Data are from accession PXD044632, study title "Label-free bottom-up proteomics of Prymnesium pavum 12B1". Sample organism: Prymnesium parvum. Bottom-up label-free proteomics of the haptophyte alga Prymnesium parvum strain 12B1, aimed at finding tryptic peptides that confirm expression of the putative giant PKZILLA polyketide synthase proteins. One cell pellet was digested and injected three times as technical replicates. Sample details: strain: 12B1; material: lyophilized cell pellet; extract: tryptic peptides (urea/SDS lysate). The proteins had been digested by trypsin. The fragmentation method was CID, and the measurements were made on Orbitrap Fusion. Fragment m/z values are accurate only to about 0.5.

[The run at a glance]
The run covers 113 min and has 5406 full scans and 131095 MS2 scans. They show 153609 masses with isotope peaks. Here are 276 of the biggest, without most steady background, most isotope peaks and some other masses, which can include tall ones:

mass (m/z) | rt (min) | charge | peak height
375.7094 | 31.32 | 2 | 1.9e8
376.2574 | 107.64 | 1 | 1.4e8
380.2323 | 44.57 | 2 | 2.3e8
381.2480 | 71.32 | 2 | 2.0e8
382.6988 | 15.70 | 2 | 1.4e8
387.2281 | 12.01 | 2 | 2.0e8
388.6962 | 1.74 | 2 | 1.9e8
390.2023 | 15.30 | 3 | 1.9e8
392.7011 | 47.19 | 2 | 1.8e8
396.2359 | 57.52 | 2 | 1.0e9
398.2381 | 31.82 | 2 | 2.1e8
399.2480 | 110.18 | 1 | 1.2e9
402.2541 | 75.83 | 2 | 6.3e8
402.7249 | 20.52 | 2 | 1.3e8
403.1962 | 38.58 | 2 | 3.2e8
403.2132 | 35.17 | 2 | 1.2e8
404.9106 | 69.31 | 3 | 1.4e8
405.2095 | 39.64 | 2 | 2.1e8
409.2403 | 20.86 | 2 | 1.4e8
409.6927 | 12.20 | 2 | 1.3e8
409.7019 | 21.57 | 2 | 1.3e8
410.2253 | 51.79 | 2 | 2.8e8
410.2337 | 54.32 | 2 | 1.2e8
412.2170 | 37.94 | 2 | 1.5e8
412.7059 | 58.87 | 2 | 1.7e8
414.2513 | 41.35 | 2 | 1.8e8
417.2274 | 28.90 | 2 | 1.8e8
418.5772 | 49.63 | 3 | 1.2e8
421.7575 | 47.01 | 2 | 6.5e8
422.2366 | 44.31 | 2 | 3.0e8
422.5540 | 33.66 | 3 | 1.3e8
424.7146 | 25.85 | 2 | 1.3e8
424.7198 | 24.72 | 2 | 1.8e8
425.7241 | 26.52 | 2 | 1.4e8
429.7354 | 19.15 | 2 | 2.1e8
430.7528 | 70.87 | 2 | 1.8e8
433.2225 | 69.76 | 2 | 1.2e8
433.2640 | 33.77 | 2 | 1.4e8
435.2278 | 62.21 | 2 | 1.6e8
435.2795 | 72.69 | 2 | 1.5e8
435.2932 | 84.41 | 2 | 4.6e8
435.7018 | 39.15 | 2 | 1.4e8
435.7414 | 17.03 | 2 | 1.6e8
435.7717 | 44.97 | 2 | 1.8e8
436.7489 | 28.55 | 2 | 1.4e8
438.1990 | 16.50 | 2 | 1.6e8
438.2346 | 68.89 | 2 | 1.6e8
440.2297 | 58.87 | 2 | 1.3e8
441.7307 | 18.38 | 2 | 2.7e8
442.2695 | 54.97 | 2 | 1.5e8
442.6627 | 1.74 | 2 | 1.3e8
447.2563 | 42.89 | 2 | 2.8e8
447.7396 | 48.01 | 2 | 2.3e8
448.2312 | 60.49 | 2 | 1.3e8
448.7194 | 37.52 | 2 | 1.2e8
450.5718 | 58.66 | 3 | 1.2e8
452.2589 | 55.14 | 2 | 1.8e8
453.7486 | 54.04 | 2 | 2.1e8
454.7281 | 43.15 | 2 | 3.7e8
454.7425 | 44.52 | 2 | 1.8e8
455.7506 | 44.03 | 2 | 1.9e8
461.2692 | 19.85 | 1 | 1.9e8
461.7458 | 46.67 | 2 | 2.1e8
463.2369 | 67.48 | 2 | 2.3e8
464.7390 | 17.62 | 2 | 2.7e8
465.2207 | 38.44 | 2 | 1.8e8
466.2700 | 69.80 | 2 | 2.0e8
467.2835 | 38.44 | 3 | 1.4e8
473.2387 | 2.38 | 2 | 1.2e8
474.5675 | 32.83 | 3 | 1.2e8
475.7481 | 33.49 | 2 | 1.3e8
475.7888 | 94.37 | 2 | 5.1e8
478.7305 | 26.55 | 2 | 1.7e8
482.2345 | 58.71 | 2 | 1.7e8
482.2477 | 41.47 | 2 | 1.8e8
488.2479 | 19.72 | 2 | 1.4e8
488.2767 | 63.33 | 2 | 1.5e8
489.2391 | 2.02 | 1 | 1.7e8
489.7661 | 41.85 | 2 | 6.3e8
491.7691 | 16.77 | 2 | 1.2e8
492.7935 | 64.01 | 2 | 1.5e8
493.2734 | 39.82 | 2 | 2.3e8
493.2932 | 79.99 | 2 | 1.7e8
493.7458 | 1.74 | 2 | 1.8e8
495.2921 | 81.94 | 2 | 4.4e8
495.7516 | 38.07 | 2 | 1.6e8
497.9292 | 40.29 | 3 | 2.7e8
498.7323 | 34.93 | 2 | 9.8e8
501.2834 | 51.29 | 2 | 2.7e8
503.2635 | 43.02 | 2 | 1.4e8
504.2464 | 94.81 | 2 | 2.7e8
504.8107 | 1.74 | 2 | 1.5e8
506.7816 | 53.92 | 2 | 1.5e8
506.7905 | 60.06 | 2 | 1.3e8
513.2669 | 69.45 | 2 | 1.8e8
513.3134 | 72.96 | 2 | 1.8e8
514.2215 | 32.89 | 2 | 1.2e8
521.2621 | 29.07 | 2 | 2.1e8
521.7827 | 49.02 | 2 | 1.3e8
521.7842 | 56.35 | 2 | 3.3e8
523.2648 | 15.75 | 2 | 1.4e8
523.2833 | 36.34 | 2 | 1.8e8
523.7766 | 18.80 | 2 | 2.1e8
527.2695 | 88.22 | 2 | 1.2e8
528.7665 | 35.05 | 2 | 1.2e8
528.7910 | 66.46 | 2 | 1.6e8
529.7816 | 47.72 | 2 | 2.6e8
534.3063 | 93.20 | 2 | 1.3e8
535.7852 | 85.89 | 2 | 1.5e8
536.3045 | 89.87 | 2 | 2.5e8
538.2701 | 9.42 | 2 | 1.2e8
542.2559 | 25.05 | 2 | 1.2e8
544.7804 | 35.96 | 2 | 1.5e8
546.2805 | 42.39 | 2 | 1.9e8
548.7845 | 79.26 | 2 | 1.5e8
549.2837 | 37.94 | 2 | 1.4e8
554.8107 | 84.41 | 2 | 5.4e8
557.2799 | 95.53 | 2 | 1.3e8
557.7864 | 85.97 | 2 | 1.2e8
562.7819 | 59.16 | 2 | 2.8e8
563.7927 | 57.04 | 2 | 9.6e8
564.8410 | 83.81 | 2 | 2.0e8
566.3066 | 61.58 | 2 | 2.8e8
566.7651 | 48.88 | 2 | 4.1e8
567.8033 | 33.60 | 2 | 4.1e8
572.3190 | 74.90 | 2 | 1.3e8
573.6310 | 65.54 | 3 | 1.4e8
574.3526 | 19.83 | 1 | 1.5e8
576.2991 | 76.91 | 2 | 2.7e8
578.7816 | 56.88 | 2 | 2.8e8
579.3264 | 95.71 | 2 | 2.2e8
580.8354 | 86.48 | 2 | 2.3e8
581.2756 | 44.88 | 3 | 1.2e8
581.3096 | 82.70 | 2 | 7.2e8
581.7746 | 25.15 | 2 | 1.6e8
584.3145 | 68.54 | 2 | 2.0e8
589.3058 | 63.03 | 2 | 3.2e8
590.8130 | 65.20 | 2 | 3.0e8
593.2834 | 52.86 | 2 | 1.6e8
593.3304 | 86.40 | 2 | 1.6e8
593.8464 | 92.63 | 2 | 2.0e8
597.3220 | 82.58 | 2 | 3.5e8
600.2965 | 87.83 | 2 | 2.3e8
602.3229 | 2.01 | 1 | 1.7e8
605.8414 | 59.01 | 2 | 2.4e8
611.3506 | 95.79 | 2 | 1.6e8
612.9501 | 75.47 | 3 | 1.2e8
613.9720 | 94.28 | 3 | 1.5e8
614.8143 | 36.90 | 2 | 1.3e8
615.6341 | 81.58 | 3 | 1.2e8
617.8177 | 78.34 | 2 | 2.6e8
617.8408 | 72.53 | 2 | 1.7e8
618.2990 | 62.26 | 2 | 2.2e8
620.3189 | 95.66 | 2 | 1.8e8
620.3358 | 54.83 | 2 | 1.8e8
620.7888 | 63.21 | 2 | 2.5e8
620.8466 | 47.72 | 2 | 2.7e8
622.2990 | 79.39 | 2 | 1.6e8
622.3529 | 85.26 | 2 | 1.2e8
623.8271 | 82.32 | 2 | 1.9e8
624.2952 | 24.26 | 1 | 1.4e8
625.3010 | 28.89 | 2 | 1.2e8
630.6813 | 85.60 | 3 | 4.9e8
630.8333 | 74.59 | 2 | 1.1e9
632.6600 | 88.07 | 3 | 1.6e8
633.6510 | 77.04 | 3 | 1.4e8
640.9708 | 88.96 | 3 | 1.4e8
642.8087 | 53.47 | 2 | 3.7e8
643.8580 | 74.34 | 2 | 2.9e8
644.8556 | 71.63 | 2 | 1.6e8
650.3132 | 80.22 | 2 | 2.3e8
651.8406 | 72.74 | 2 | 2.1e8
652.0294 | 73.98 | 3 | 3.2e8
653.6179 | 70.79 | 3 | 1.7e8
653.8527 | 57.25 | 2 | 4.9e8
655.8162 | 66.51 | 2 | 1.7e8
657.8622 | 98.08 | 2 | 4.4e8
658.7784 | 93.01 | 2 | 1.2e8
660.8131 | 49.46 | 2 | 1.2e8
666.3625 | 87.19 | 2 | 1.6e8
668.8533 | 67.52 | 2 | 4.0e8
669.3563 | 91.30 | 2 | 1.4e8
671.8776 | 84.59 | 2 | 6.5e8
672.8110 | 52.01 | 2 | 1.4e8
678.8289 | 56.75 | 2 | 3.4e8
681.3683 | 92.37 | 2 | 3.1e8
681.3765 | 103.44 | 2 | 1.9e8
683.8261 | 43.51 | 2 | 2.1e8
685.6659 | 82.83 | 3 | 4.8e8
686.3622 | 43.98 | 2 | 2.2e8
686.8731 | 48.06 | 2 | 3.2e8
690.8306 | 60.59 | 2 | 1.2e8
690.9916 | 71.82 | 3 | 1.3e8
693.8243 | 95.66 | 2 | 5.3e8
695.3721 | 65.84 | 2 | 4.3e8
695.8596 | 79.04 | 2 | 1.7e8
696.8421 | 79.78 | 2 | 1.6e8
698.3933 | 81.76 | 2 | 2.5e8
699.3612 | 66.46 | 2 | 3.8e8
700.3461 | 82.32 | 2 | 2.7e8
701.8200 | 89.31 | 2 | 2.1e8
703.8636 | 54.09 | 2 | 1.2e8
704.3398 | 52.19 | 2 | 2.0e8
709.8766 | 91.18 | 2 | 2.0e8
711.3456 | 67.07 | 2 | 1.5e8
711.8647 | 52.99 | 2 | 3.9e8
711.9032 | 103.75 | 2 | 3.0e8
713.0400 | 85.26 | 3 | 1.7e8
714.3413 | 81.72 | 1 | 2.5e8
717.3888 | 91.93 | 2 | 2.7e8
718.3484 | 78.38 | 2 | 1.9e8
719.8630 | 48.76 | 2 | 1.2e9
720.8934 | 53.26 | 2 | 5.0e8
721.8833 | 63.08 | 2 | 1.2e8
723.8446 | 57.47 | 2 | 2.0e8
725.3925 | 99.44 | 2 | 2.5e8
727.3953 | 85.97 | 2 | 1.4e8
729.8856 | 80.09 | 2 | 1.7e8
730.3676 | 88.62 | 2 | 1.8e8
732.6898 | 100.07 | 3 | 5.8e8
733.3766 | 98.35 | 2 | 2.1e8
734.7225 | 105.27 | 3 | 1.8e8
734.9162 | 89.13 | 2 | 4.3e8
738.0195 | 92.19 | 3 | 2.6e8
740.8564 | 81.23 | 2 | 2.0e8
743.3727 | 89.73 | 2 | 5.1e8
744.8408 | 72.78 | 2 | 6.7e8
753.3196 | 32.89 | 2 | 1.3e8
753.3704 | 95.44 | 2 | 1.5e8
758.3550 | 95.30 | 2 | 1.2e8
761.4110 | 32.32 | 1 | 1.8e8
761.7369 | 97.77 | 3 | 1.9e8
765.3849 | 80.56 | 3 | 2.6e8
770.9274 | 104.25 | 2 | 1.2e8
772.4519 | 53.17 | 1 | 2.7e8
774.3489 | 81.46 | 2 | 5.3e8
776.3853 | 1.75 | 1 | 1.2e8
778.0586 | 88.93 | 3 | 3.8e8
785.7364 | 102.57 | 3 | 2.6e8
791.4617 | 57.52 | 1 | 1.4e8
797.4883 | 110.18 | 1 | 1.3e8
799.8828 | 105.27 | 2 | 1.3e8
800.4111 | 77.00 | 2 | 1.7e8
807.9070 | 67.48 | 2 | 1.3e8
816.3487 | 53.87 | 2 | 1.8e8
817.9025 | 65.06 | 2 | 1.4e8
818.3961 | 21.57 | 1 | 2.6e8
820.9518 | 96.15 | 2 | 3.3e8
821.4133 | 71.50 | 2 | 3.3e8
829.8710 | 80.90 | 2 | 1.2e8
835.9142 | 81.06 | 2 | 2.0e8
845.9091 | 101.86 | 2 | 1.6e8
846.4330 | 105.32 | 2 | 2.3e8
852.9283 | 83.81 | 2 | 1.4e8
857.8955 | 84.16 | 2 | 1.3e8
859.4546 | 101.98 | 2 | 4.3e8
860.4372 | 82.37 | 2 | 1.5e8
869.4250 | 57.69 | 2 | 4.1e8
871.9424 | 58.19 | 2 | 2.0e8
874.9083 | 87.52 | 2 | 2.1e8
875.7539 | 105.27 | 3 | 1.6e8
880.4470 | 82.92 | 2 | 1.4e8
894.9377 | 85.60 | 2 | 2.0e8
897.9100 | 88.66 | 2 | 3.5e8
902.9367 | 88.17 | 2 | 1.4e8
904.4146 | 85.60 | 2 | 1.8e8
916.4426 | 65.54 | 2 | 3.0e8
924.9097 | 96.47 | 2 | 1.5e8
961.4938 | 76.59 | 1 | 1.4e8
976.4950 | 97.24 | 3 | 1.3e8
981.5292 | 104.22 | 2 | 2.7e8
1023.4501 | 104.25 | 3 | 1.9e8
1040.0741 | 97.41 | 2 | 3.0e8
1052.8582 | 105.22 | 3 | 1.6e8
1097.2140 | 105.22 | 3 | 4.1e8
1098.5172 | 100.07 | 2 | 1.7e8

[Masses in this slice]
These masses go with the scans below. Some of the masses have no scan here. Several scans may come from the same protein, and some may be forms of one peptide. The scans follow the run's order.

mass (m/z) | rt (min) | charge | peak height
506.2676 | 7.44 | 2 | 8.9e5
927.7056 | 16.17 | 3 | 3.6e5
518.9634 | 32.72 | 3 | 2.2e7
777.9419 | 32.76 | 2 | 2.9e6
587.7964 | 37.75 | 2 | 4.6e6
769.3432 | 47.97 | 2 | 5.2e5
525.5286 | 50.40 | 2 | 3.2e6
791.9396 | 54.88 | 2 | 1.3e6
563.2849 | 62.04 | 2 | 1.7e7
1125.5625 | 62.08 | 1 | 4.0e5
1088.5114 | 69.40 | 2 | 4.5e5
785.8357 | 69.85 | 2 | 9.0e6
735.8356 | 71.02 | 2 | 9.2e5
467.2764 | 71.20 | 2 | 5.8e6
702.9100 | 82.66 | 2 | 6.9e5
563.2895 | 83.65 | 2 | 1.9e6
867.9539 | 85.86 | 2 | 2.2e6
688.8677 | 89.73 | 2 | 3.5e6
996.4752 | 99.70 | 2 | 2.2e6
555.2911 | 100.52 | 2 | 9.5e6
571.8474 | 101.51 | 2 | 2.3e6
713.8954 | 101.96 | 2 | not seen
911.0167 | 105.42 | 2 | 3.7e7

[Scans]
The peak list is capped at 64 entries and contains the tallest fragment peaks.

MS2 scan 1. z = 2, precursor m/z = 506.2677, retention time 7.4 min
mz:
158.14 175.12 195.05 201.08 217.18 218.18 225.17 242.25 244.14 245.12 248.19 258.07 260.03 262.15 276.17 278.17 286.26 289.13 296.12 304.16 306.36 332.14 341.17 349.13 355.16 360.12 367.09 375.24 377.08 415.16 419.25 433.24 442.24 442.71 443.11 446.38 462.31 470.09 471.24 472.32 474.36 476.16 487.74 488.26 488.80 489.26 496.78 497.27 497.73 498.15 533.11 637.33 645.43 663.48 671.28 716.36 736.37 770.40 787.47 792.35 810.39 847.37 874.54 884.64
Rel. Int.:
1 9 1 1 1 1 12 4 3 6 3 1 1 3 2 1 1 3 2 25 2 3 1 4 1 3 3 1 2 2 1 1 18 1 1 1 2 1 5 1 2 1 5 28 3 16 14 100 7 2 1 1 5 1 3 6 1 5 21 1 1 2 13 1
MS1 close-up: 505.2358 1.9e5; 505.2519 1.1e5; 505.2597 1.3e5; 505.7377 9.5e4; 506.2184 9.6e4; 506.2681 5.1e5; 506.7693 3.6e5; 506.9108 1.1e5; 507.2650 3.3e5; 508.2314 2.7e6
Identified fragments: [(175.12, "y1+"), (645.43, "y6+"), (716.36, "y7+"), (787.47, "y8+"), (874.54, "y9+"), (225.17, "b2+"), (367.09, "b4+"), (770.40, "y8-NH3+"), (349.13, "b4-H2O+"), (497.27, "precursor-H2O++")]
Proposed sequence: HSAAGNVVTR, probability 99%
Protein: CDP-diacylglycerol--inositol 3-phosphatidyltransferase (AB1Y20_011481, A0AB34IJX2)

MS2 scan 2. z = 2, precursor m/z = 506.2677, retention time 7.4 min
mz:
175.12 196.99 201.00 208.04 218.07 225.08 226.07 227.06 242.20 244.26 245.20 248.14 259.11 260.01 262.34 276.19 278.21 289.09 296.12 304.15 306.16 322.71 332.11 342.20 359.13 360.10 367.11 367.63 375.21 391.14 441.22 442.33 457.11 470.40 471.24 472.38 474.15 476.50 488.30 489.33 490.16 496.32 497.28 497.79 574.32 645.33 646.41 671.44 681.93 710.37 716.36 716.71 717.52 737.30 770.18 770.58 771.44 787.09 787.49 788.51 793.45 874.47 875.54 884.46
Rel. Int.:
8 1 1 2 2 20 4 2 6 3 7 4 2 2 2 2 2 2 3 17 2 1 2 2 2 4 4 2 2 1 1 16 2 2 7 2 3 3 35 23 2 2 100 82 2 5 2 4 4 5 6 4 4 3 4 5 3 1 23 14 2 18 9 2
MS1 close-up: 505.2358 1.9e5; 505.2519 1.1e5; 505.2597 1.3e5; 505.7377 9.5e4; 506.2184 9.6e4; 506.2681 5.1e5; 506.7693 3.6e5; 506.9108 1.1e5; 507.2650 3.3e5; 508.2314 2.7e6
Same precursor as scan 1 and at about the same time. Recurring here: that scan's b2+, b4+, y1+, y6+, y7+, y8+ and y9+.
Identified fragments: [(175.12, "y1+"), (276.19, "y2+"), (375.21, "y3+"), (474.15, "y4+"), (645.33, "y6+"), (716.36, "y7+"), (787.49, "y8+"), (874.47, "y9+"), (225.08, "b2+"), (296.12, "b3+"), (367.11, "b4+"), (278.21, "b3-H2O+"), (497.28, "precursor-H2O++"), (646.41, "y6+ M+1"), (788.51, "y8+ M+1"), (875.54, "y9+ M+1")]
Proposed sequence: HSAAGNVVTR, probability 98%
Protein: CDP-diacylglycerol--inositol 3-phosphatidyltransferase (AB1Y20_011481, A0AB34IJX2)

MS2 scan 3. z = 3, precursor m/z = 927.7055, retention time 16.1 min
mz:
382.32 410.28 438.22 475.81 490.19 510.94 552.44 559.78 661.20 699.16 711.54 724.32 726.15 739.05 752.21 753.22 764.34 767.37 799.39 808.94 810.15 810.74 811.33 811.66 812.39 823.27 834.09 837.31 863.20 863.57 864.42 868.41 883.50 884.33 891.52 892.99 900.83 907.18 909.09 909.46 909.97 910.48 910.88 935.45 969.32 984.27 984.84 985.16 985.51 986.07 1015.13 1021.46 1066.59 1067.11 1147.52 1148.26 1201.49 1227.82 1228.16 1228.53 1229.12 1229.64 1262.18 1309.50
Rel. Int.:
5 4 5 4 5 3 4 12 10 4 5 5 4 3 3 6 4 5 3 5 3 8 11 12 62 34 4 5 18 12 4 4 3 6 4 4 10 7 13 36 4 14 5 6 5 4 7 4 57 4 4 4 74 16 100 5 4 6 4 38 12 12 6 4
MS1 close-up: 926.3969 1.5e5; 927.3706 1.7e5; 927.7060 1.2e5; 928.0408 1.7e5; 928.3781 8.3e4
Identified fragments: none
Proposed sequence: no confident match

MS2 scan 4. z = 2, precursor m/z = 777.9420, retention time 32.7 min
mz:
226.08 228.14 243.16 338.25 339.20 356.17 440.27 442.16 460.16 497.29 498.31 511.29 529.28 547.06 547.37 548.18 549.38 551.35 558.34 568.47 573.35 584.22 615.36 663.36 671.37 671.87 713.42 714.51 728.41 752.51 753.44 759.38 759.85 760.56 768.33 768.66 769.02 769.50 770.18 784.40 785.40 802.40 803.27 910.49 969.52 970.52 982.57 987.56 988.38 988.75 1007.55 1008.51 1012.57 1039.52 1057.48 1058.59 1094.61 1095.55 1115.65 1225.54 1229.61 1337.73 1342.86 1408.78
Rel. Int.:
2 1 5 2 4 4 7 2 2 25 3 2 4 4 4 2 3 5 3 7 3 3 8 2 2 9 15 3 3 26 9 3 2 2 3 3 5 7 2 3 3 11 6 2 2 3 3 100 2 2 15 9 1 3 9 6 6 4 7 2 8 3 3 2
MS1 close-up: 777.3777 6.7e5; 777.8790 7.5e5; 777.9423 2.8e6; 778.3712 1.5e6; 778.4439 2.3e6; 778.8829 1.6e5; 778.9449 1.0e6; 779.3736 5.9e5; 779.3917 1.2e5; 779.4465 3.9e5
Identified fragments: [(573.35, "y5+"), (987.56, "y9+"), (1115.65, "y10+"), (558.34, "y10++"), (1229.61, "y11+"), (615.36, "y11++"), (1342.86, "y12+"), (671.87, "y12++"), (728.41, "y13++"), (440.27, "b4+"), (568.47, "b5+"), (752.51, "b7+"), (982.57, "b9+"), (1337.73, "b12+"), (1408.78, "b13+"), (969.52, "y9-H2O+"), (970.52, "y9-NH3+"), (551.35, "b5-NH3+"), (769.02, "precursor-H2O++"), (753.44, "b7+ M+1"), (988.38, "y9+ M+1")]
Proposed sequence: VIINKPSTEQQVAK, probability 99%
Protein: Peptidase M24 domain-containing protein (AB1Y20_009655, A0AB34K0Z8)

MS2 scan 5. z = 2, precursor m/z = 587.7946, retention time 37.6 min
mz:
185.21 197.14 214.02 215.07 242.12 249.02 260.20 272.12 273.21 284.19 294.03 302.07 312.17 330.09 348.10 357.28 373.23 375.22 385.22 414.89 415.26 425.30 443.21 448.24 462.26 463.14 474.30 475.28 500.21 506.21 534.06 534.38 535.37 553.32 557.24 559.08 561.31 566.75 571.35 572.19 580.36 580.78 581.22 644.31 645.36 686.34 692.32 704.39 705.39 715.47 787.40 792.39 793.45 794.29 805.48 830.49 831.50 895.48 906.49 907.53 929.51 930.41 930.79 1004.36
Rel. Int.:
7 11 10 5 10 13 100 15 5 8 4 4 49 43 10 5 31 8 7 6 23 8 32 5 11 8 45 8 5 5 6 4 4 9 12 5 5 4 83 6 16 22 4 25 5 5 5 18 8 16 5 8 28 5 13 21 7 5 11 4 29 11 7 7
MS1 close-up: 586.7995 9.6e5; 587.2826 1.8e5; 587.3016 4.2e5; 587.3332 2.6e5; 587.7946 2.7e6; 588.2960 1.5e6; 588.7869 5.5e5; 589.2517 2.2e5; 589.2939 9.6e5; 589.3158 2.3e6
Identified fragments: none
Proposed sequence: unassigned

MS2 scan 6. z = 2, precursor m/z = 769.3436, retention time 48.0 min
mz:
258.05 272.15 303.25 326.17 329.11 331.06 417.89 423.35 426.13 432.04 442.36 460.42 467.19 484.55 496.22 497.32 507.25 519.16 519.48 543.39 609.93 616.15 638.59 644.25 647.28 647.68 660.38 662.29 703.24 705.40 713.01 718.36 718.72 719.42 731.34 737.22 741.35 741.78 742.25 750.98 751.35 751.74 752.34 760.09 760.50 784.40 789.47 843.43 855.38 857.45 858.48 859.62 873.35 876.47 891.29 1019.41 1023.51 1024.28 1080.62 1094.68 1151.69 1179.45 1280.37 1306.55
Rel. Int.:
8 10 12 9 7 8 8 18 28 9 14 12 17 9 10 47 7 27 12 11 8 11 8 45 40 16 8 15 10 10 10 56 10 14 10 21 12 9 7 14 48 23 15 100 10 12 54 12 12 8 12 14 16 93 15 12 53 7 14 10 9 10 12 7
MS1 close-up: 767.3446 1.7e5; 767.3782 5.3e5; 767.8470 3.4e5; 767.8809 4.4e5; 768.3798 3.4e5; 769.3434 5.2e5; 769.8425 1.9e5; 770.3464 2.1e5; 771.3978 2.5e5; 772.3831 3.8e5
Identified fragments: [(519.16, "y5+"), (647.28, "y6+"), (718.36, "y7+"), (789.47, "y8+"), (876.47, "y9+"), (1023.51, "y10+"), (1094.68, "y11+"), (258.05, "b2+"), (329.11, "b3+"), (662.29, "b6+"), (891.29, "b9+"), (1019.41, "b10+"), (426.13, "b4-H2O+"), (497.32, "b5-H2O+"), (644.25, "b6-H2O+"), (731.34, "b7-H2O+"), (873.35, "b9-H2O+"), (760.09, "precursor-H2O++")]
Proposed sequence: EQADAFSAAQDSAAR, probability 99%
Protein: beta-glucosidase (AB1Y20_007287, A0AB34IWW3)

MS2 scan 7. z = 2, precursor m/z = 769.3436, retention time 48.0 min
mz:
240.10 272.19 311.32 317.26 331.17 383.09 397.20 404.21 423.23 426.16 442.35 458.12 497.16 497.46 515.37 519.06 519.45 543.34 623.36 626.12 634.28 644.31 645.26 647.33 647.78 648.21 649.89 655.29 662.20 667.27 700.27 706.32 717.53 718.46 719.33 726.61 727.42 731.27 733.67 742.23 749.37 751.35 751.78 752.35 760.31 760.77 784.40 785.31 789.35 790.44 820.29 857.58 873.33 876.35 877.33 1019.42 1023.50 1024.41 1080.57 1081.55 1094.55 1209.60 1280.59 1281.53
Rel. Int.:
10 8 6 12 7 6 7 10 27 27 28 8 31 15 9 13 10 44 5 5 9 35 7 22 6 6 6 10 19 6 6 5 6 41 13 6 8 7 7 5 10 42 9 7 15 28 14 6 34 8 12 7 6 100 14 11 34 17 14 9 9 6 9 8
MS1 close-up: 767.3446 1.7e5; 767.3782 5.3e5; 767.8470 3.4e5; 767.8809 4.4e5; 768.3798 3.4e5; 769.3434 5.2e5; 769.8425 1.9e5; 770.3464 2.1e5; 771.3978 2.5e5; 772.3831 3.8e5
The same precursor as scan 6 and at about the same time. The peaks in common include scan 6's b6+, b10+, y6+, y7+, y8+, y9+, y10+ and y11+.
Identified fragments: [(317.26, "y3+"), (404.21, "y4+"), (647.33, "y6+"), (718.46, "y7+"), (789.35, "y8+"), (876.35, "y9+"), (1023.50, "y10+"), (1094.55, "y11+"), (1209.60, "y12+"), (1280.59, "y13+"), (515.37, "b5+"), (662.20, "b6+"), (749.37, "b7+"), (820.29, "b8+"), (1019.42, "b10+"), (700.27, "y7-H2O+"), (240.10, "b2-H2O+"), (426.16, "b4-H2O+"), (497.16, "b5-H2O+"), (644.31, "b6-H2O+"), (731.27, "b7-H2O+"), (873.33, "b9-H2O+"), (634.28, "a6+"), (760.31, "precursor-H2O++"), (719.33, "y7+ M+1"), (790.44, "y8+ M+1"), (877.33, "y9+ M+1"), (1024.41, "y10+ M+1"), (1281.53, "y13+ M+1")]
Proposed sequence: EQADAFSAAQDSAAR, probability 99%
Protein: beta-glucosidase (AB1Y20_007287, A0AB34IWW3)

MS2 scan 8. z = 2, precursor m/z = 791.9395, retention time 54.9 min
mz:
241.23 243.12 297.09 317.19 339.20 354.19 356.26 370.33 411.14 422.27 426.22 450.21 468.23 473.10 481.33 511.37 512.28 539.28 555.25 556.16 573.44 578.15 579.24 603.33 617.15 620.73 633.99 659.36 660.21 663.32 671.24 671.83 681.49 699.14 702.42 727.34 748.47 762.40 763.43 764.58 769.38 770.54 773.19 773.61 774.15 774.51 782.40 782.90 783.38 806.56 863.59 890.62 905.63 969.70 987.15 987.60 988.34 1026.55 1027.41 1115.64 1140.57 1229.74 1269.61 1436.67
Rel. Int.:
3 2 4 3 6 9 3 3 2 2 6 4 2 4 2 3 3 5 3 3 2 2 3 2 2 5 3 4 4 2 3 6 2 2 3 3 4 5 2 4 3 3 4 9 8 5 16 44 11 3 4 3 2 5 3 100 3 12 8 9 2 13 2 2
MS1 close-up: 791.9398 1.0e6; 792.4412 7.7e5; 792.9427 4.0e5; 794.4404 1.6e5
Relative to scan 4, the neutral mass is about 27.99 Da heavier. Recurring here: that scan's y5+, y9+, y10+ and y11+. Moved by the same mass: scan 4's b4+ to 468.23.
Identified fragments: [(317.19, "y3+"), (573.44, "y5+"), (702.42, "y6+"), (890.62, "y8+"), (987.60, "y9+"), (1115.64, "y10+"), (1229.74, "y11+"), (241.23, "b2+"), (354.19, "b3+"), (468.23, "b4+"), (969.70, "y9-H2O+"), (450.21, "b4-H2O+"), (762.40, "b7-H2O+"), (863.59, "b8-H2O+"), (782.90, "precursor-H2O++")]
Proposed sequence: [+27.9949]-VIINKPSTEQQVAK, probability 85%
Protein: Peptidase M24 domain-containing protein (AB1Y20_009655, A0AB34K0Z8)

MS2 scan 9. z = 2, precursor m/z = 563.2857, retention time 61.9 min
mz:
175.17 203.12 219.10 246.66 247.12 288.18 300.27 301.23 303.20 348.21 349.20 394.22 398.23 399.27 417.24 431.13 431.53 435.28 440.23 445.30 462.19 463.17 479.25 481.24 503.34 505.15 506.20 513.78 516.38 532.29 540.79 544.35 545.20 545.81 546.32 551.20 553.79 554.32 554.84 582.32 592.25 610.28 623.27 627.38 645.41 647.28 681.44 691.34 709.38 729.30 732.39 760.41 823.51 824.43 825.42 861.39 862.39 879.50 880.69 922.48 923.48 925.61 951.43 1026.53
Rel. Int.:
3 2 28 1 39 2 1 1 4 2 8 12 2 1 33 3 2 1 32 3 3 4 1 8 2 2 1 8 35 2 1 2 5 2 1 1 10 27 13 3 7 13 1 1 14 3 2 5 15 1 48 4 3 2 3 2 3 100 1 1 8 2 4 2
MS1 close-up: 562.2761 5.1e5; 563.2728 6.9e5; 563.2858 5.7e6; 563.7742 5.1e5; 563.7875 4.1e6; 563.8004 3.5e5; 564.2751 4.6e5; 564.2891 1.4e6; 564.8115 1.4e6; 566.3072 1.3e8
Identified fragments: [(175.17, "y1+"), (303.20, "y2+"), (417.24, "y3+"), (516.38, "y4+"), (645.41, "y5+"), (732.39, "y6+"), (879.50, "y7+"), (440.23, "y7++"), (1026.53, "y8+"), (513.78, "y8++"), (247.12, "b2+"), (394.22, "b3+"), (481.24, "b4+"), (610.28, "b5+"), (709.38, "b6+"), (823.51, "b7+"), (951.43, "b8+"), (861.39, "y7-H2O+"), (862.39, "y7-NH3+"), (463.17, "b4-H2O+"), (592.25, "b5-H2O+"), (691.34, "b6-H2O+"), (219.10, "a2+"), (582.32, "a5+"), (923.48, "a8+"), (554.32, "precursor-H2O++"), (824.43, "b7+ M+1"), (880.69, "y7+ M+1")]
Proposed sequence: VFFSEVNQR, probability 99%
Protein: Peptidase M24 domain-containing protein (AB1Y20_009655, A0AB34K0Z8)

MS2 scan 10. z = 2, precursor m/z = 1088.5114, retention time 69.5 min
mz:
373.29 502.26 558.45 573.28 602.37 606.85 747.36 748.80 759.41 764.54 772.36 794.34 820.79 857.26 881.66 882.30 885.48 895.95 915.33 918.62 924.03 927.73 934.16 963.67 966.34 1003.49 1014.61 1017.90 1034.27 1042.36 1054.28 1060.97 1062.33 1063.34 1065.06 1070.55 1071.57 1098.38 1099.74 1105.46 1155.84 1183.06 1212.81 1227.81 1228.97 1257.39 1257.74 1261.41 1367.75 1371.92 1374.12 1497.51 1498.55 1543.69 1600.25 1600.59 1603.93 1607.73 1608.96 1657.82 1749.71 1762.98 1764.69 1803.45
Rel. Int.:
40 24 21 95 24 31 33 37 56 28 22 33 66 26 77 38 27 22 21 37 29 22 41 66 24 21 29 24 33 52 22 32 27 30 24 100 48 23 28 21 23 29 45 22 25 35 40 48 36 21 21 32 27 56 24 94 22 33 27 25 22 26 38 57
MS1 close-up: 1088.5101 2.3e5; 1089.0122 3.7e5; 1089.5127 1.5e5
Identified fragments: [(373.29, "y3+"), (502.26, "y4+"), (573.28, "y5+"), (1014.61, "y12+"), (1257.74, "y15+"), (1543.69, "y19+"), (772.36, "y19++"), (1600.59, "y20+"), (857.26, "y21++"), (747.36, "b8+"), (1603.93, "b20+"), (558.45, "b5-H2O+")]
Proposed sequence: FITTIGGGGDGGEGGGGGGVAETPR, probability 85%; or FITTIGGGGDGEGGGGGGGVAETPR, probability 5%
Protein: Uncharacterized protein (AB1Y20_019621, A0AB34JUZ3)

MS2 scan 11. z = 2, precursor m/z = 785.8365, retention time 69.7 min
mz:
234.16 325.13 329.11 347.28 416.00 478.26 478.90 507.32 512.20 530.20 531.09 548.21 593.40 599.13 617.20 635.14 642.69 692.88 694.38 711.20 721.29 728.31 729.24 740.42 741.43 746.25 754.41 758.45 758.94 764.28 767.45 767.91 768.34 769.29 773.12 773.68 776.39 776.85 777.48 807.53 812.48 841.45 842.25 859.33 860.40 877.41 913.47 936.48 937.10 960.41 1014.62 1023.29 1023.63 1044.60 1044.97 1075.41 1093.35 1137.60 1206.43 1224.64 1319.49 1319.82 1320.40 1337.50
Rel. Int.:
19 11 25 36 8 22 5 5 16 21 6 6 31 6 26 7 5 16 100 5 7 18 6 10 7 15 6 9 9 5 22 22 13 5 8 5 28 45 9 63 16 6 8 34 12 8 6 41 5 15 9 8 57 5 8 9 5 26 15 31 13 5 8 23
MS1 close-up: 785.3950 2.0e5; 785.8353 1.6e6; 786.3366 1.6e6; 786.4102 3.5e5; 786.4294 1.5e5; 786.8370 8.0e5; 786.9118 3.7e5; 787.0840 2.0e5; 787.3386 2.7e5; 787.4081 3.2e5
Identified fragments: [(234.16, "y2+"), (347.28, "y3+"), (478.26, "y4+"), (593.40, "y5+"), (694.38, "y6+"), (807.53, "y7+"), (936.48, "y8+"), (1023.63, "y9+"), (1137.60, "y10+"), (1224.64, "y11+"), (692.88, "y12++"), (721.29, "y13++"), (548.21, "b5+"), (635.14, "b6+"), (764.28, "b7+"), (877.41, "b8+"), (1093.35, "b10+"), (1337.50, "b12+"), (329.11, "b3-H2O+"), (530.20, "b5-H2O+"), (617.20, "b6-H2O+"), (746.25, "b7-H2O+"), (859.33, "b8-H2O+"), (960.41, "b9-H2O+"), (1075.41, "b10-H2O+"), (1206.43, "b11-H2O+"), (1319.49, "b12-H2O+"), (776.85, "precursor-H2O++")]
Proposed sequence: EGC[+57.0215]SNSEITDMISK, probability 99%
Protein: Peptidase M24 domain-containing protein (AB1Y20_009655, A0AB34K0Z8)

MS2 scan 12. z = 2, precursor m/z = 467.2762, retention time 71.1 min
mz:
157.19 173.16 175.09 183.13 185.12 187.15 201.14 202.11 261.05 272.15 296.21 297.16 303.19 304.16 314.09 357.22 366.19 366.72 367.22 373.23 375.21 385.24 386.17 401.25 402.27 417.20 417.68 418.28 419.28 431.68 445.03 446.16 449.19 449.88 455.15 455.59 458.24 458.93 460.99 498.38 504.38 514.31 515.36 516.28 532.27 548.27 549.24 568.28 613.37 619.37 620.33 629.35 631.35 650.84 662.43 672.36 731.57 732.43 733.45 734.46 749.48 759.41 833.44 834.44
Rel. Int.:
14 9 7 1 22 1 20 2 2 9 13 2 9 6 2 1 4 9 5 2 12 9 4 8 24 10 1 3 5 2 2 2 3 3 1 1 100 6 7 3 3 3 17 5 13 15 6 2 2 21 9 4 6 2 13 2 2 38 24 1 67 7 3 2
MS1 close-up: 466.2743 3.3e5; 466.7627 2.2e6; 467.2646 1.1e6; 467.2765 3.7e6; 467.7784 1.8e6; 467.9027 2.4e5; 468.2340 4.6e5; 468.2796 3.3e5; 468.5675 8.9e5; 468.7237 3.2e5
Identified fragments: [(175.09, "y1+"), (303.19, "y2+"), (402.27, "y3+"), (620.33, "y5+"), (733.45, "y6+"), (367.22, "y6++"), (201.14, "b2+"), (314.09, "b3+"), (532.27, "b5+"), (631.35, "b6+"), (759.41, "b7+"), (157.19, "y1-H2O+"), (385.24, "y3-NH3+"), (296.21, "b3-H2O+"), (514.31, "b5-H2O+"), (173.16, "a2+"), (504.38, "a5+"), (458.24, "precursor-H2O++"), (734.46, "y6+ M+1")]
Proposed sequence: LSLFAVQR, probability 85%
Protein: Uncharacterized protein (AB1Y20_019621, A0AB34JUZ3)

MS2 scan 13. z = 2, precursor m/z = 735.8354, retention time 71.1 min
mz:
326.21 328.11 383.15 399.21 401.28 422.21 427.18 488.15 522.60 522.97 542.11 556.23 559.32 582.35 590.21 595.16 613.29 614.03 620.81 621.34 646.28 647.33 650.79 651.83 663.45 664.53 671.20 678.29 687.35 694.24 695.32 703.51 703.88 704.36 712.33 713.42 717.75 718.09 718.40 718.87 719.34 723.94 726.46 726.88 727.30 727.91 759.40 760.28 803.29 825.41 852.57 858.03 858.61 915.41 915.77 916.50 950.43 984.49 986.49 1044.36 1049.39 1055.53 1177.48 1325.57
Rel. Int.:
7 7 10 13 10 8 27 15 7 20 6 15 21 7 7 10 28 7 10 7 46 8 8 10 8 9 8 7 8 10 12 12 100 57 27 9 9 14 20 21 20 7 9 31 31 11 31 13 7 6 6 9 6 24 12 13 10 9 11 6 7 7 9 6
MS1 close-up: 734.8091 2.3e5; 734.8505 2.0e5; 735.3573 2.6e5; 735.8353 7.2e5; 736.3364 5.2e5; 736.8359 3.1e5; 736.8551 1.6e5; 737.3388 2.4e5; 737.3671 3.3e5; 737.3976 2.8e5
Identified fragments: [(422.21, "y3+"), (559.32, "y4+"), (646.28, "y5+"), (759.40, "y6+"), (858.61, "y7+"), (915.41, "y8+"), (522.97, "y9++"), (620.81, "y11++"), (664.53, "y12++"), (328.11, "b3+"), (427.18, "b4+"), (556.23, "b5+"), (613.29, "b6+"), (712.33, "b7+"), (825.41, "b8+"), (1049.39, "b10+"), (1177.48, "b11+"), (595.16, "b6-H2O+"), (694.24, "b7-H2O+"), (399.21, "a4+"), (726.88, "precursor-H2O++"), (647.33, "y5+ M+1"), (713.42, "b7+ M+1"), (760.28, "y6+ M+1")]
Proposed sequence: C[+39.9949]SPVEGVLSHQM[+15.9949]K, probability 90%
Protein: Peptidase M24 domain-containing protein (AB1Y20_009655, A0AB34K0Z8)

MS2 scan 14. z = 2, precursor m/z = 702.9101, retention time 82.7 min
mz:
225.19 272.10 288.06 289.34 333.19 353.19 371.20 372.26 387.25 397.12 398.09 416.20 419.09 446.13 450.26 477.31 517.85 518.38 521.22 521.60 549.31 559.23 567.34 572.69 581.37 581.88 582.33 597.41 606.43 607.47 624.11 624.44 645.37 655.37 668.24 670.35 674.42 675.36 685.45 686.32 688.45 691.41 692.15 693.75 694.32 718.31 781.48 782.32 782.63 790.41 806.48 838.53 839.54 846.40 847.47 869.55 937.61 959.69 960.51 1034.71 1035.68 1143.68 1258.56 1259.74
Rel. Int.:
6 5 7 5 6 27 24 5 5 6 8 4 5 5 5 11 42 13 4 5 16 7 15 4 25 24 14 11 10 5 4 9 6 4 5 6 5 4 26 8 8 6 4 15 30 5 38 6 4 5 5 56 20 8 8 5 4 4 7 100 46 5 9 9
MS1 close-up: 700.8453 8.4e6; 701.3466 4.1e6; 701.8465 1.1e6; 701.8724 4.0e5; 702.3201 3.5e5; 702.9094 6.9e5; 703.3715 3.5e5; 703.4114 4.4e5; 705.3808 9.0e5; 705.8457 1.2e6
Identified fragments: [(387.25, "y3+"), (597.41, "y5+"), (781.48, "y7+"), (838.53, "y8+"), (937.61, "y9+"), (1034.71, "y10+"), (517.85, "y10++"), (581.88, "y11++"), (371.20, "b3+"), (567.34, "b5+"), (624.44, "b6+"), (225.19, "b2-H2O+"), (353.19, "b3-H2O+"), (450.26, "b4-H2O+"), (549.31, "b5-H2O+"), (606.43, "b6-H2O+"), (790.41, "b8-H2O+"), (693.75, "precursor-H2O++"), (372.26, "b3+ M+1"), (782.32, "y7+ M+1"), (839.54, "y8+ M+1"), (1035.68, "y10+ M+1")]
Proposed sequence: ELQPVGPSPLVIR, probability 99%
Protein: Hydroxyproline O-arabinosyltransferase-like domain-containing protein (AB1Y20_014251, A0AB34IEL6)

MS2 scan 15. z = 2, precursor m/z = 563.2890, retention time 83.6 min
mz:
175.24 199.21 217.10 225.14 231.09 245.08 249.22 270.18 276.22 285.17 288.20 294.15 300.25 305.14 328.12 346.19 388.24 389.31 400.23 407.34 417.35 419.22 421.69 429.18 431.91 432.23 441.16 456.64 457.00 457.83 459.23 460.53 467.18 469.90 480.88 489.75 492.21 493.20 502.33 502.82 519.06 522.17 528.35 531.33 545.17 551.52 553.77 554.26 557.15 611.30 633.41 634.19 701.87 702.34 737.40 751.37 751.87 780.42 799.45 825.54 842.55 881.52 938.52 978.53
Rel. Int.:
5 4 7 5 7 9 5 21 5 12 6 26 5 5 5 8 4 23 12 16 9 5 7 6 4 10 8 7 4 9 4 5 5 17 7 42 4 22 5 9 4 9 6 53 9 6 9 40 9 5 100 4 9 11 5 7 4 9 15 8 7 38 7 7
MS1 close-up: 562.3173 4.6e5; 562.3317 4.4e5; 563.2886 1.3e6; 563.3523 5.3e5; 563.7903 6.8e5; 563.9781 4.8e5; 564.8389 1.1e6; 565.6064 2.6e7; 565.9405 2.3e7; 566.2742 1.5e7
Identified fragments: [(175.24, "y1+"), (288.20, "y2+"), (389.31, "y3+"), (633.41, "y5+"), (780.42, "y6+"), (881.52, "y7+"), (978.53, "y8+"), (489.75, "y8++"), (245.08, "b2+"), (346.19, "b3+"), (493.20, "b4+"), (737.40, "b6+"), (270.18, "y2-H2O+"), (432.23, "y7-H2O++"), (328.12, "b3-H2O+"), (217.10, "a2+"), (554.26, "precursor-H2O++")]
Proposed sequence: FPTM[+15.9949]PFTLR, probability 99%
Protein: Peptidase M24 domain-containing protein (AB1Y20_009655, A0AB34K0Z8)

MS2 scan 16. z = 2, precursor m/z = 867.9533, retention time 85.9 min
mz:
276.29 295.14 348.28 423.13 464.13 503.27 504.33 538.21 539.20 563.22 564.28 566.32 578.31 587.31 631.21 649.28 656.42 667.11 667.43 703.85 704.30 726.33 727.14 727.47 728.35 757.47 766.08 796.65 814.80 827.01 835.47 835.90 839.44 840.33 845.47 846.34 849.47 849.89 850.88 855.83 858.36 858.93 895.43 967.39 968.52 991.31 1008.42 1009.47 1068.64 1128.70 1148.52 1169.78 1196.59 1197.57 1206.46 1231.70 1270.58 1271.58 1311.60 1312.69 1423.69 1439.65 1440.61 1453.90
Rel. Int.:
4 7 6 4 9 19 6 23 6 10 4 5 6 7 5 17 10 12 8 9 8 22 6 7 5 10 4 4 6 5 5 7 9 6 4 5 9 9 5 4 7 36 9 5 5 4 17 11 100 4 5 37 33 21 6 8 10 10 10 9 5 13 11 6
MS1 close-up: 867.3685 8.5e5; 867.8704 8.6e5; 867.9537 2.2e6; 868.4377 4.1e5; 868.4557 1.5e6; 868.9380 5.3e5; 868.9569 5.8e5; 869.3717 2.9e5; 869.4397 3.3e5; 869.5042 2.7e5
Identified fragments: [(276.29, "y2+"), (656.42, "y6+"), (757.47, "y7+"), (1068.64, "y10+"), (1169.78, "y11+"), (348.28, "b3+"), (566.32, "b5+"), (667.43, "b6+"), (649.28, "b6-H2O+"), (845.47, "b8-H2O+"), (538.21, "a5+"), (835.47, "a8+"), (1148.52, "a11+"), (858.93, "precursor-H2O++")]
Proposed sequence: LYASMTPVDTPVAITR, probability 90%
Protein: Uncharacterized protein (AB1Y20_023414, A0AB34JEE7)

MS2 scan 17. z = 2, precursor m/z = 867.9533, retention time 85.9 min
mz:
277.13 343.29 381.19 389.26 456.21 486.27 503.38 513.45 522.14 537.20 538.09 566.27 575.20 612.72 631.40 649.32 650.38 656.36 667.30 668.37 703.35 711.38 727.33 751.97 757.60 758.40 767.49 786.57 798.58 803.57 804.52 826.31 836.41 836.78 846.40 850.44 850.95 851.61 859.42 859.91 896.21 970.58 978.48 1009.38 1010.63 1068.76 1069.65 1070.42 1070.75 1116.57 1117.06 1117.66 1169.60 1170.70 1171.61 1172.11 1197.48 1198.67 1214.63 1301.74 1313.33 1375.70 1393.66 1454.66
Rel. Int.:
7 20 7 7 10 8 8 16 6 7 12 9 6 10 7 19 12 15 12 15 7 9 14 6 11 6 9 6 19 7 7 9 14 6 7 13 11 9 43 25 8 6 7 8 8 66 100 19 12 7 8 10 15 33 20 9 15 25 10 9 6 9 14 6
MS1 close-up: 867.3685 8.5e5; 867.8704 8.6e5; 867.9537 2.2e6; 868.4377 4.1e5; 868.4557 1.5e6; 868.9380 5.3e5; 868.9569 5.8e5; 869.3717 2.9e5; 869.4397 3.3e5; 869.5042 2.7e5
The same precursor as scan 16 and at about the same time. Shared peaks include scan 16's b5+, b6+, y6+, y7+, y10+ and y11+.
Identified fragments: [(389.26, "y3+"), (656.36, "y6+"), (757.60, "y7+"), (486.27, "y9++"), (1068.76, "y10+"), (1169.60, "y11+"), (277.13, "b2+"), (566.27, "b5+"), (667.30, "b6+"), (978.48, "b9+"), (649.32, "b6-H2O+"), (846.40, "b8-NH3+"), (758.40, "y7+ M+1")]
Proposed sequence: LYASMTPVDTPVAITR, probability 99%
Protein: Uncharacterized protein (AB1Y20_023414, A0AB34JEE7)

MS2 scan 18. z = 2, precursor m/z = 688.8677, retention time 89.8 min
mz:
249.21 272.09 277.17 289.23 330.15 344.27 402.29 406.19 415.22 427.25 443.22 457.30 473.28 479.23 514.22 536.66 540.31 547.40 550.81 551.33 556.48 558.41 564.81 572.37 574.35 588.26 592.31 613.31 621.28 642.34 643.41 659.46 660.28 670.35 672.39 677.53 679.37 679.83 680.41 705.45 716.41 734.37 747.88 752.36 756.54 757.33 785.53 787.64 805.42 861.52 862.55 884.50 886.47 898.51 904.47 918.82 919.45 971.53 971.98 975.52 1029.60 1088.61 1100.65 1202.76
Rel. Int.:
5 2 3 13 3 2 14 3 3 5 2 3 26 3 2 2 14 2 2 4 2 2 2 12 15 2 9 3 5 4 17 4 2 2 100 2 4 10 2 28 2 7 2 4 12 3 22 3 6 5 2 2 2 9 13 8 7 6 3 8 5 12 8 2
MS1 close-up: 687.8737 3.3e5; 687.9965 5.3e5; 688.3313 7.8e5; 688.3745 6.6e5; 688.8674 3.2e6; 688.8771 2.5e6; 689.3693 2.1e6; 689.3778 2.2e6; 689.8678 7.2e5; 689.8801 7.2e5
Identified fragments: [(672.39, "y7+"), (785.53, "y8+"), (898.51, "y9+"), (1029.60, "y10+"), (564.81, "y11++"), (249.21, "b2+"), (479.23, "b4+"), (592.31, "b5+"), (705.45, "b6+"), (1202.76, "b12+"), (330.15, "b3-H2O+"), (574.35, "b5-H2O+"), (861.52, "a8+"), (679.83, "precursor-H2O++")]
Proposed sequence: FTVMLLPSGNAAR, probability 99%
Protein: Peptidase M24 domain-containing protein (AB1Y20_009655, A0AB34K0Z8)

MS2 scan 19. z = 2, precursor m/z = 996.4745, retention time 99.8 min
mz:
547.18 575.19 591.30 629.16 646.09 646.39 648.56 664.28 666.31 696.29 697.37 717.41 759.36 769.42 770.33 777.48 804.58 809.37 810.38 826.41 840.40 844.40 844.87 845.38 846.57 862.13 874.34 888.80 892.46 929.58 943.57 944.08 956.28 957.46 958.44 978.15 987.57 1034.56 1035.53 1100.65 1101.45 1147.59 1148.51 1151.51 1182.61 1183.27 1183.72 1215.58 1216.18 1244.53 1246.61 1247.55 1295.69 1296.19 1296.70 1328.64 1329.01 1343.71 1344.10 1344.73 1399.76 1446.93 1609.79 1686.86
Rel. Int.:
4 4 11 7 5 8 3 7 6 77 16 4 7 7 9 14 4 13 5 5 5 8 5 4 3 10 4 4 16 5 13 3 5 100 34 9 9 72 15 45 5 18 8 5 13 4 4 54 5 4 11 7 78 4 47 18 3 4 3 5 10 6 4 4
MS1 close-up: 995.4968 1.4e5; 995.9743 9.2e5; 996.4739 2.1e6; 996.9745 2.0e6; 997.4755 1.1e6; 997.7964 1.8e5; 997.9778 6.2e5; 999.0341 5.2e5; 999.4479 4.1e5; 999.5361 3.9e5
Identified fragments: [(717.41, "y7+"), (804.58, "y8+"), (1100.65, "y11+"), (1215.58, "y12+"), (1328.64, "y13+"), (1399.76, "y14+"), (664.28, "b6+"), (777.48, "b7+"), (892.46, "b8+"), (575.19, "b5-H2O+"), (646.39, "b6-H2O+"), (759.36, "b7-H2O+"), (874.34, "b8-H2O+"), (987.57, "precursor-H2O++")]
Proposed sequence: SWGDFAIDPAQSDASVVAR, probability 90%
Protein: Phospholipid/glycerol acyltransferase domain-containing protein (AB1Y20_010140, A0AB34K5Z3)

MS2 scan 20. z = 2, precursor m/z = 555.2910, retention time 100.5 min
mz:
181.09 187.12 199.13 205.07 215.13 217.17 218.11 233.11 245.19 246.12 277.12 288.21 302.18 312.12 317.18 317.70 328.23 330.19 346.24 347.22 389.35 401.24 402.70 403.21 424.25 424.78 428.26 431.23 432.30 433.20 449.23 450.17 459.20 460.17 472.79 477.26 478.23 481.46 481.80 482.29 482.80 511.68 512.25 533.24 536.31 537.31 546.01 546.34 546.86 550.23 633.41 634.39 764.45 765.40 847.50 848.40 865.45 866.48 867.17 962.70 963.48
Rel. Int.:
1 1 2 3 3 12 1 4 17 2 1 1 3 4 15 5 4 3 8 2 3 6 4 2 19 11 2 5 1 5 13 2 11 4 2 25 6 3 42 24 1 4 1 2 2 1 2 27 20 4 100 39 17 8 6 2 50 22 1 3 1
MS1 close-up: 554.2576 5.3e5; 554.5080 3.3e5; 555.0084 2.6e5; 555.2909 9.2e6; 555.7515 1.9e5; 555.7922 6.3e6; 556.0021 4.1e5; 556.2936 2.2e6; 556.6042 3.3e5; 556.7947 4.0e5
Against scan 15, the neutral mass is about 16.00 Da lighter. Shared peaks include scan 15's b2+, b3+, y2+, y3+ and y5+. Shifted by that mass, divided by the ion's charge: that scan's b4+ to 477.26, y6+ to 764.45, y7+ to 865.45, y8++ to 481.80.
Identified fragments: [(288.21, "y2+"), (389.35, "y3+"), (536.31, "y4+"), (633.41, "y5+"), (317.18, "y5++"), (764.45, "y6+"), (865.45, "y7+"), (433.20, "y7++"), (481.80, "y8++"), (245.19, "b2+"), (346.24, "b3+"), (477.26, "b4+"), (847.50, "y7-H2O+"), (424.25, "y7-H2O++"), (328.23, "b3-H2O+"), (459.20, "b4-H2O+"), (217.17, "a2+"), (449.23, "a4+"), (460.17, "b4-H2O+ M+1"), (478.23, "b4+ M+1"), (634.39, "y5+ M+1"), (765.40, "y6+ M+1"), (866.48, "y7+ M+1")]
Proposed sequence: FPTMPFTLR, probability 99%
Protein: Peptidase M24 domain-containing protein (AB1Y20_009655, A0AB34K0Z8)

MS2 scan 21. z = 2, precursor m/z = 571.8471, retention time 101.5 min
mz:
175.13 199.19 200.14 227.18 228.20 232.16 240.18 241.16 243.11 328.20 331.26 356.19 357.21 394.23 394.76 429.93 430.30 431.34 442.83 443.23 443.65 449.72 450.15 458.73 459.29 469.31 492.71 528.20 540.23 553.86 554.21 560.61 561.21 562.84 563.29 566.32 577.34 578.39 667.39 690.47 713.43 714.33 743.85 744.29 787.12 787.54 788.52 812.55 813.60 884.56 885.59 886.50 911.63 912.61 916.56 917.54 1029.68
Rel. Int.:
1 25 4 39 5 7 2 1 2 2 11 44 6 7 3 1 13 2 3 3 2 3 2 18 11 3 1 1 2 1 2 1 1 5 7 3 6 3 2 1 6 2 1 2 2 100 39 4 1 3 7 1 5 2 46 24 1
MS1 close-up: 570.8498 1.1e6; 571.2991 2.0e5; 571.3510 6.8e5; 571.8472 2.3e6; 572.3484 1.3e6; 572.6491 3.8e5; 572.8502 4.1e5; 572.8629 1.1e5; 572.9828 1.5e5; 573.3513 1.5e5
Identified fragments: [(175.13, "y1+"), (232.16, "y2+"), (331.26, "y3+"), (430.30, "y4+"), (577.34, "y5+"), (787.54, "y7+"), (394.23, "y7++"), (916.56, "y8+"), (458.73, "y8++"), (227.18, "b2+"), (356.19, "b3+"), (566.32, "b5+"), (713.43, "b6+"), (812.55, "b7+"), (911.63, "b8+"), (199.19, "a2+"), (562.84, "precursor-H2O++"), (357.21, "b3+ M+1"), (431.34, "y4+ M+1"), (578.39, "y5+ M+1"), (714.33, "b6+ M+1"), (788.52, "y7+ M+1"), (813.60, "b7+ M+1"), (912.61, "b8+ M+1"), (917.54, "y8+ M+1")]
Proposed sequence: LLEPLFVVGR, probability 99%
Protein: Uncharacterized protein (AB1Y20_023414, A0AB34JEE7)

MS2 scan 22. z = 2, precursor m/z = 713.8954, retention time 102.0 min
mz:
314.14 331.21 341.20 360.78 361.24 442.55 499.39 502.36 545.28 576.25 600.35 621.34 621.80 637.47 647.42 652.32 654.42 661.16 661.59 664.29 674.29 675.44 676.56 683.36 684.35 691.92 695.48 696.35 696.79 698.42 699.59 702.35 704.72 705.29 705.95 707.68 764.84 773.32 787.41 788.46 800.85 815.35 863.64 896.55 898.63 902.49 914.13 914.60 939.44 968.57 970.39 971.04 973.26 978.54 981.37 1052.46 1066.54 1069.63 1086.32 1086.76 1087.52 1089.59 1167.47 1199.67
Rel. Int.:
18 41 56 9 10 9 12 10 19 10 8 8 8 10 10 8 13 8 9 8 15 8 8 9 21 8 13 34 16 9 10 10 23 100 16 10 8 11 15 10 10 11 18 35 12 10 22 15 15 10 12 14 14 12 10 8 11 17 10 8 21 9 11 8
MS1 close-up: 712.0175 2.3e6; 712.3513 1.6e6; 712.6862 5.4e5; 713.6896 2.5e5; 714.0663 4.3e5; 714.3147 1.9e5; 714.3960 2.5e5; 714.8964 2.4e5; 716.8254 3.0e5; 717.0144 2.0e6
Identified fragments: [(361.24, "y3+"), (545.28, "y5+"), (674.29, "y6+"), (773.32, "y7+"), (902.49, "y8+"), (1199.67, "y11+"), (600.35, "y11++"), (341.20, "b3+"), (654.42, "b6+"), (1066.54, "b10+"), (705.29, "precursor-H2O++"), (675.44, "y6+ M+1")]
Proposed sequence: QVLLAEVEALGER, probability 98%
Protein: Uncharacterized protein (AB1Y20_019621, A0AB34JUZ3)

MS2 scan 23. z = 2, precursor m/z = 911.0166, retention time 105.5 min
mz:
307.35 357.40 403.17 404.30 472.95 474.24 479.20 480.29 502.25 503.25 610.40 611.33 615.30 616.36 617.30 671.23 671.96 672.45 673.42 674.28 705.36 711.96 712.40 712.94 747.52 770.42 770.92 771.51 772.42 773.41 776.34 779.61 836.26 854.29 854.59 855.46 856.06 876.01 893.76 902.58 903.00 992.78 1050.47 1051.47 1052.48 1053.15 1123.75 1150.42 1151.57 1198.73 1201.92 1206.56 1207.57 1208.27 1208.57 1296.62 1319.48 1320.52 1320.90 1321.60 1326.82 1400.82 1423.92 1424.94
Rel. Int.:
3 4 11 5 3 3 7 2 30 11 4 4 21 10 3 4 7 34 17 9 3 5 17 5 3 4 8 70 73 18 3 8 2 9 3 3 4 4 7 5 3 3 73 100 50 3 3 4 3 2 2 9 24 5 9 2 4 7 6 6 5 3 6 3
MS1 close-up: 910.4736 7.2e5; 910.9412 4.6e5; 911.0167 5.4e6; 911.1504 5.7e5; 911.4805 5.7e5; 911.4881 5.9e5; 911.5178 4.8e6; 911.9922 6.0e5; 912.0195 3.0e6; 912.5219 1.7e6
Identified fragments: none
Proposed sequence: no peptide assigned

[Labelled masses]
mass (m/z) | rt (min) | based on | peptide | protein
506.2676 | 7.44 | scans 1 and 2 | HSAAGNVVTR | CDP-diacylglycerol--inositol 3-phosphatidyltransferase (A0AB34IJX2)
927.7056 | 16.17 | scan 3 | no label | -
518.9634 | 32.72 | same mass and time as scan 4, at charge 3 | VIINKPSTEQQVAK | Peptidase M24 domain-containing protein (A0AB34K0Z8)
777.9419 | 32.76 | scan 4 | VIINKPSTEQQVAK | Peptidase M24 domain-containing protein (A0AB34K0Z8)
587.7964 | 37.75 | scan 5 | no label | -
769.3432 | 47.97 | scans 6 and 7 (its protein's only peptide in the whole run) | EQADAFSAAQDSAAR | beta-glucosidase (A0AB34IWW3) (rests on one peptide)
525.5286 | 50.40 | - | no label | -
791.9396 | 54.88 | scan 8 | [+27.9949]-VIINKPSTEQQVAK | Peptidase M24 domain-containing protein (A0AB34K0Z8)
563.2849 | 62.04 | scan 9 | VFFSEVNQR | Peptidase M24 domain-containing protein (A0AB34K0Z8)
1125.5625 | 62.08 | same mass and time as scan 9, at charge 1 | VFFSEVNQR | Peptidase M24 domain-containing protein (A0AB34K0Z8)
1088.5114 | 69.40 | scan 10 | FITTIGGGGDGGEGGGGGGVAETPR | Uncharacterized protein (A0AB34JUZ3)
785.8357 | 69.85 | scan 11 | EGC[+57.0215]SNSEITDMISK | Peptidase M24 domain-containing protein (A0AB34K0Z8)
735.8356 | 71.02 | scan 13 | C[+39.9949]SPVEGVLSHQM[+15.9949]K | Peptidase M24 domain-containing protein (A0AB34K0Z8)
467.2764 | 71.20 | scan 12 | LSLFAVQR | Uncharacterized protein (A0AB34JUZ3)
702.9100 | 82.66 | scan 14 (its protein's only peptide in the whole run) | ELQPVGPSPLVIR | Hydroxyproline O-arabinosyltransferase-like domain-containing protein (A0AB34IEL6) (rests on one peptide)
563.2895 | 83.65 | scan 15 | FPTM[+15.9949]PFTLR | Peptidase M24 domain-containing protein (A0AB34K0Z8)
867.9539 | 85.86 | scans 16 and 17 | LYASMTPVDTPVAITR | Uncharacterized protein (A0AB34JEE7)
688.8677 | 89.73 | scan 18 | FTVMLLPSGNAAR | Peptidase M24 domain-containing protein (A0AB34K0Z8)
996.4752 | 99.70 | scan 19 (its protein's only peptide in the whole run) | SWGDFAIDPAQSDASVVAR | Phospholipid/glycerol acyltransferase domain-containing protein (A0AB34K5Z3) (rests on one peptide)
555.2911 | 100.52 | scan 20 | FPTMPFTLR | Peptidase M24 domain-containing protein (A0AB34K0Z8)
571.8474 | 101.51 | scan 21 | LLEPLFVVGR | Uncharacterized protein (A0AB34JEE7)
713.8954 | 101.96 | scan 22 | QVLLAEVEALGER | Uncharacterized protein (A0AB34JUZ3)
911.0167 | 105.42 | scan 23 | no label | -

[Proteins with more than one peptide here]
- Scans 4, 8, 9, 11, 13, 15, 18 and 20: 6 peptides of Peptidase M24 domain-containing protein (AB1Y20_009655, A0AB34K0Z8). These scans cover residues 180-193, 200-212, 221-234, 283-300 and 339-351 of its 404 residues.
- Scans 10, 12 and 22: 3 peptides of Uncharacterized protein (AB1Y20_019621, A0AB34JUZ3). These scans cover residues 118-125, 369-393 and 590-602 of its 804 residues.
- Scans 16, 17 and 21: 2 peptides of Uncharacterized protein (AB1Y20_023414, A0AB34JEE7). These scans cover residues 76-91 and 201-210 of its 246 residues.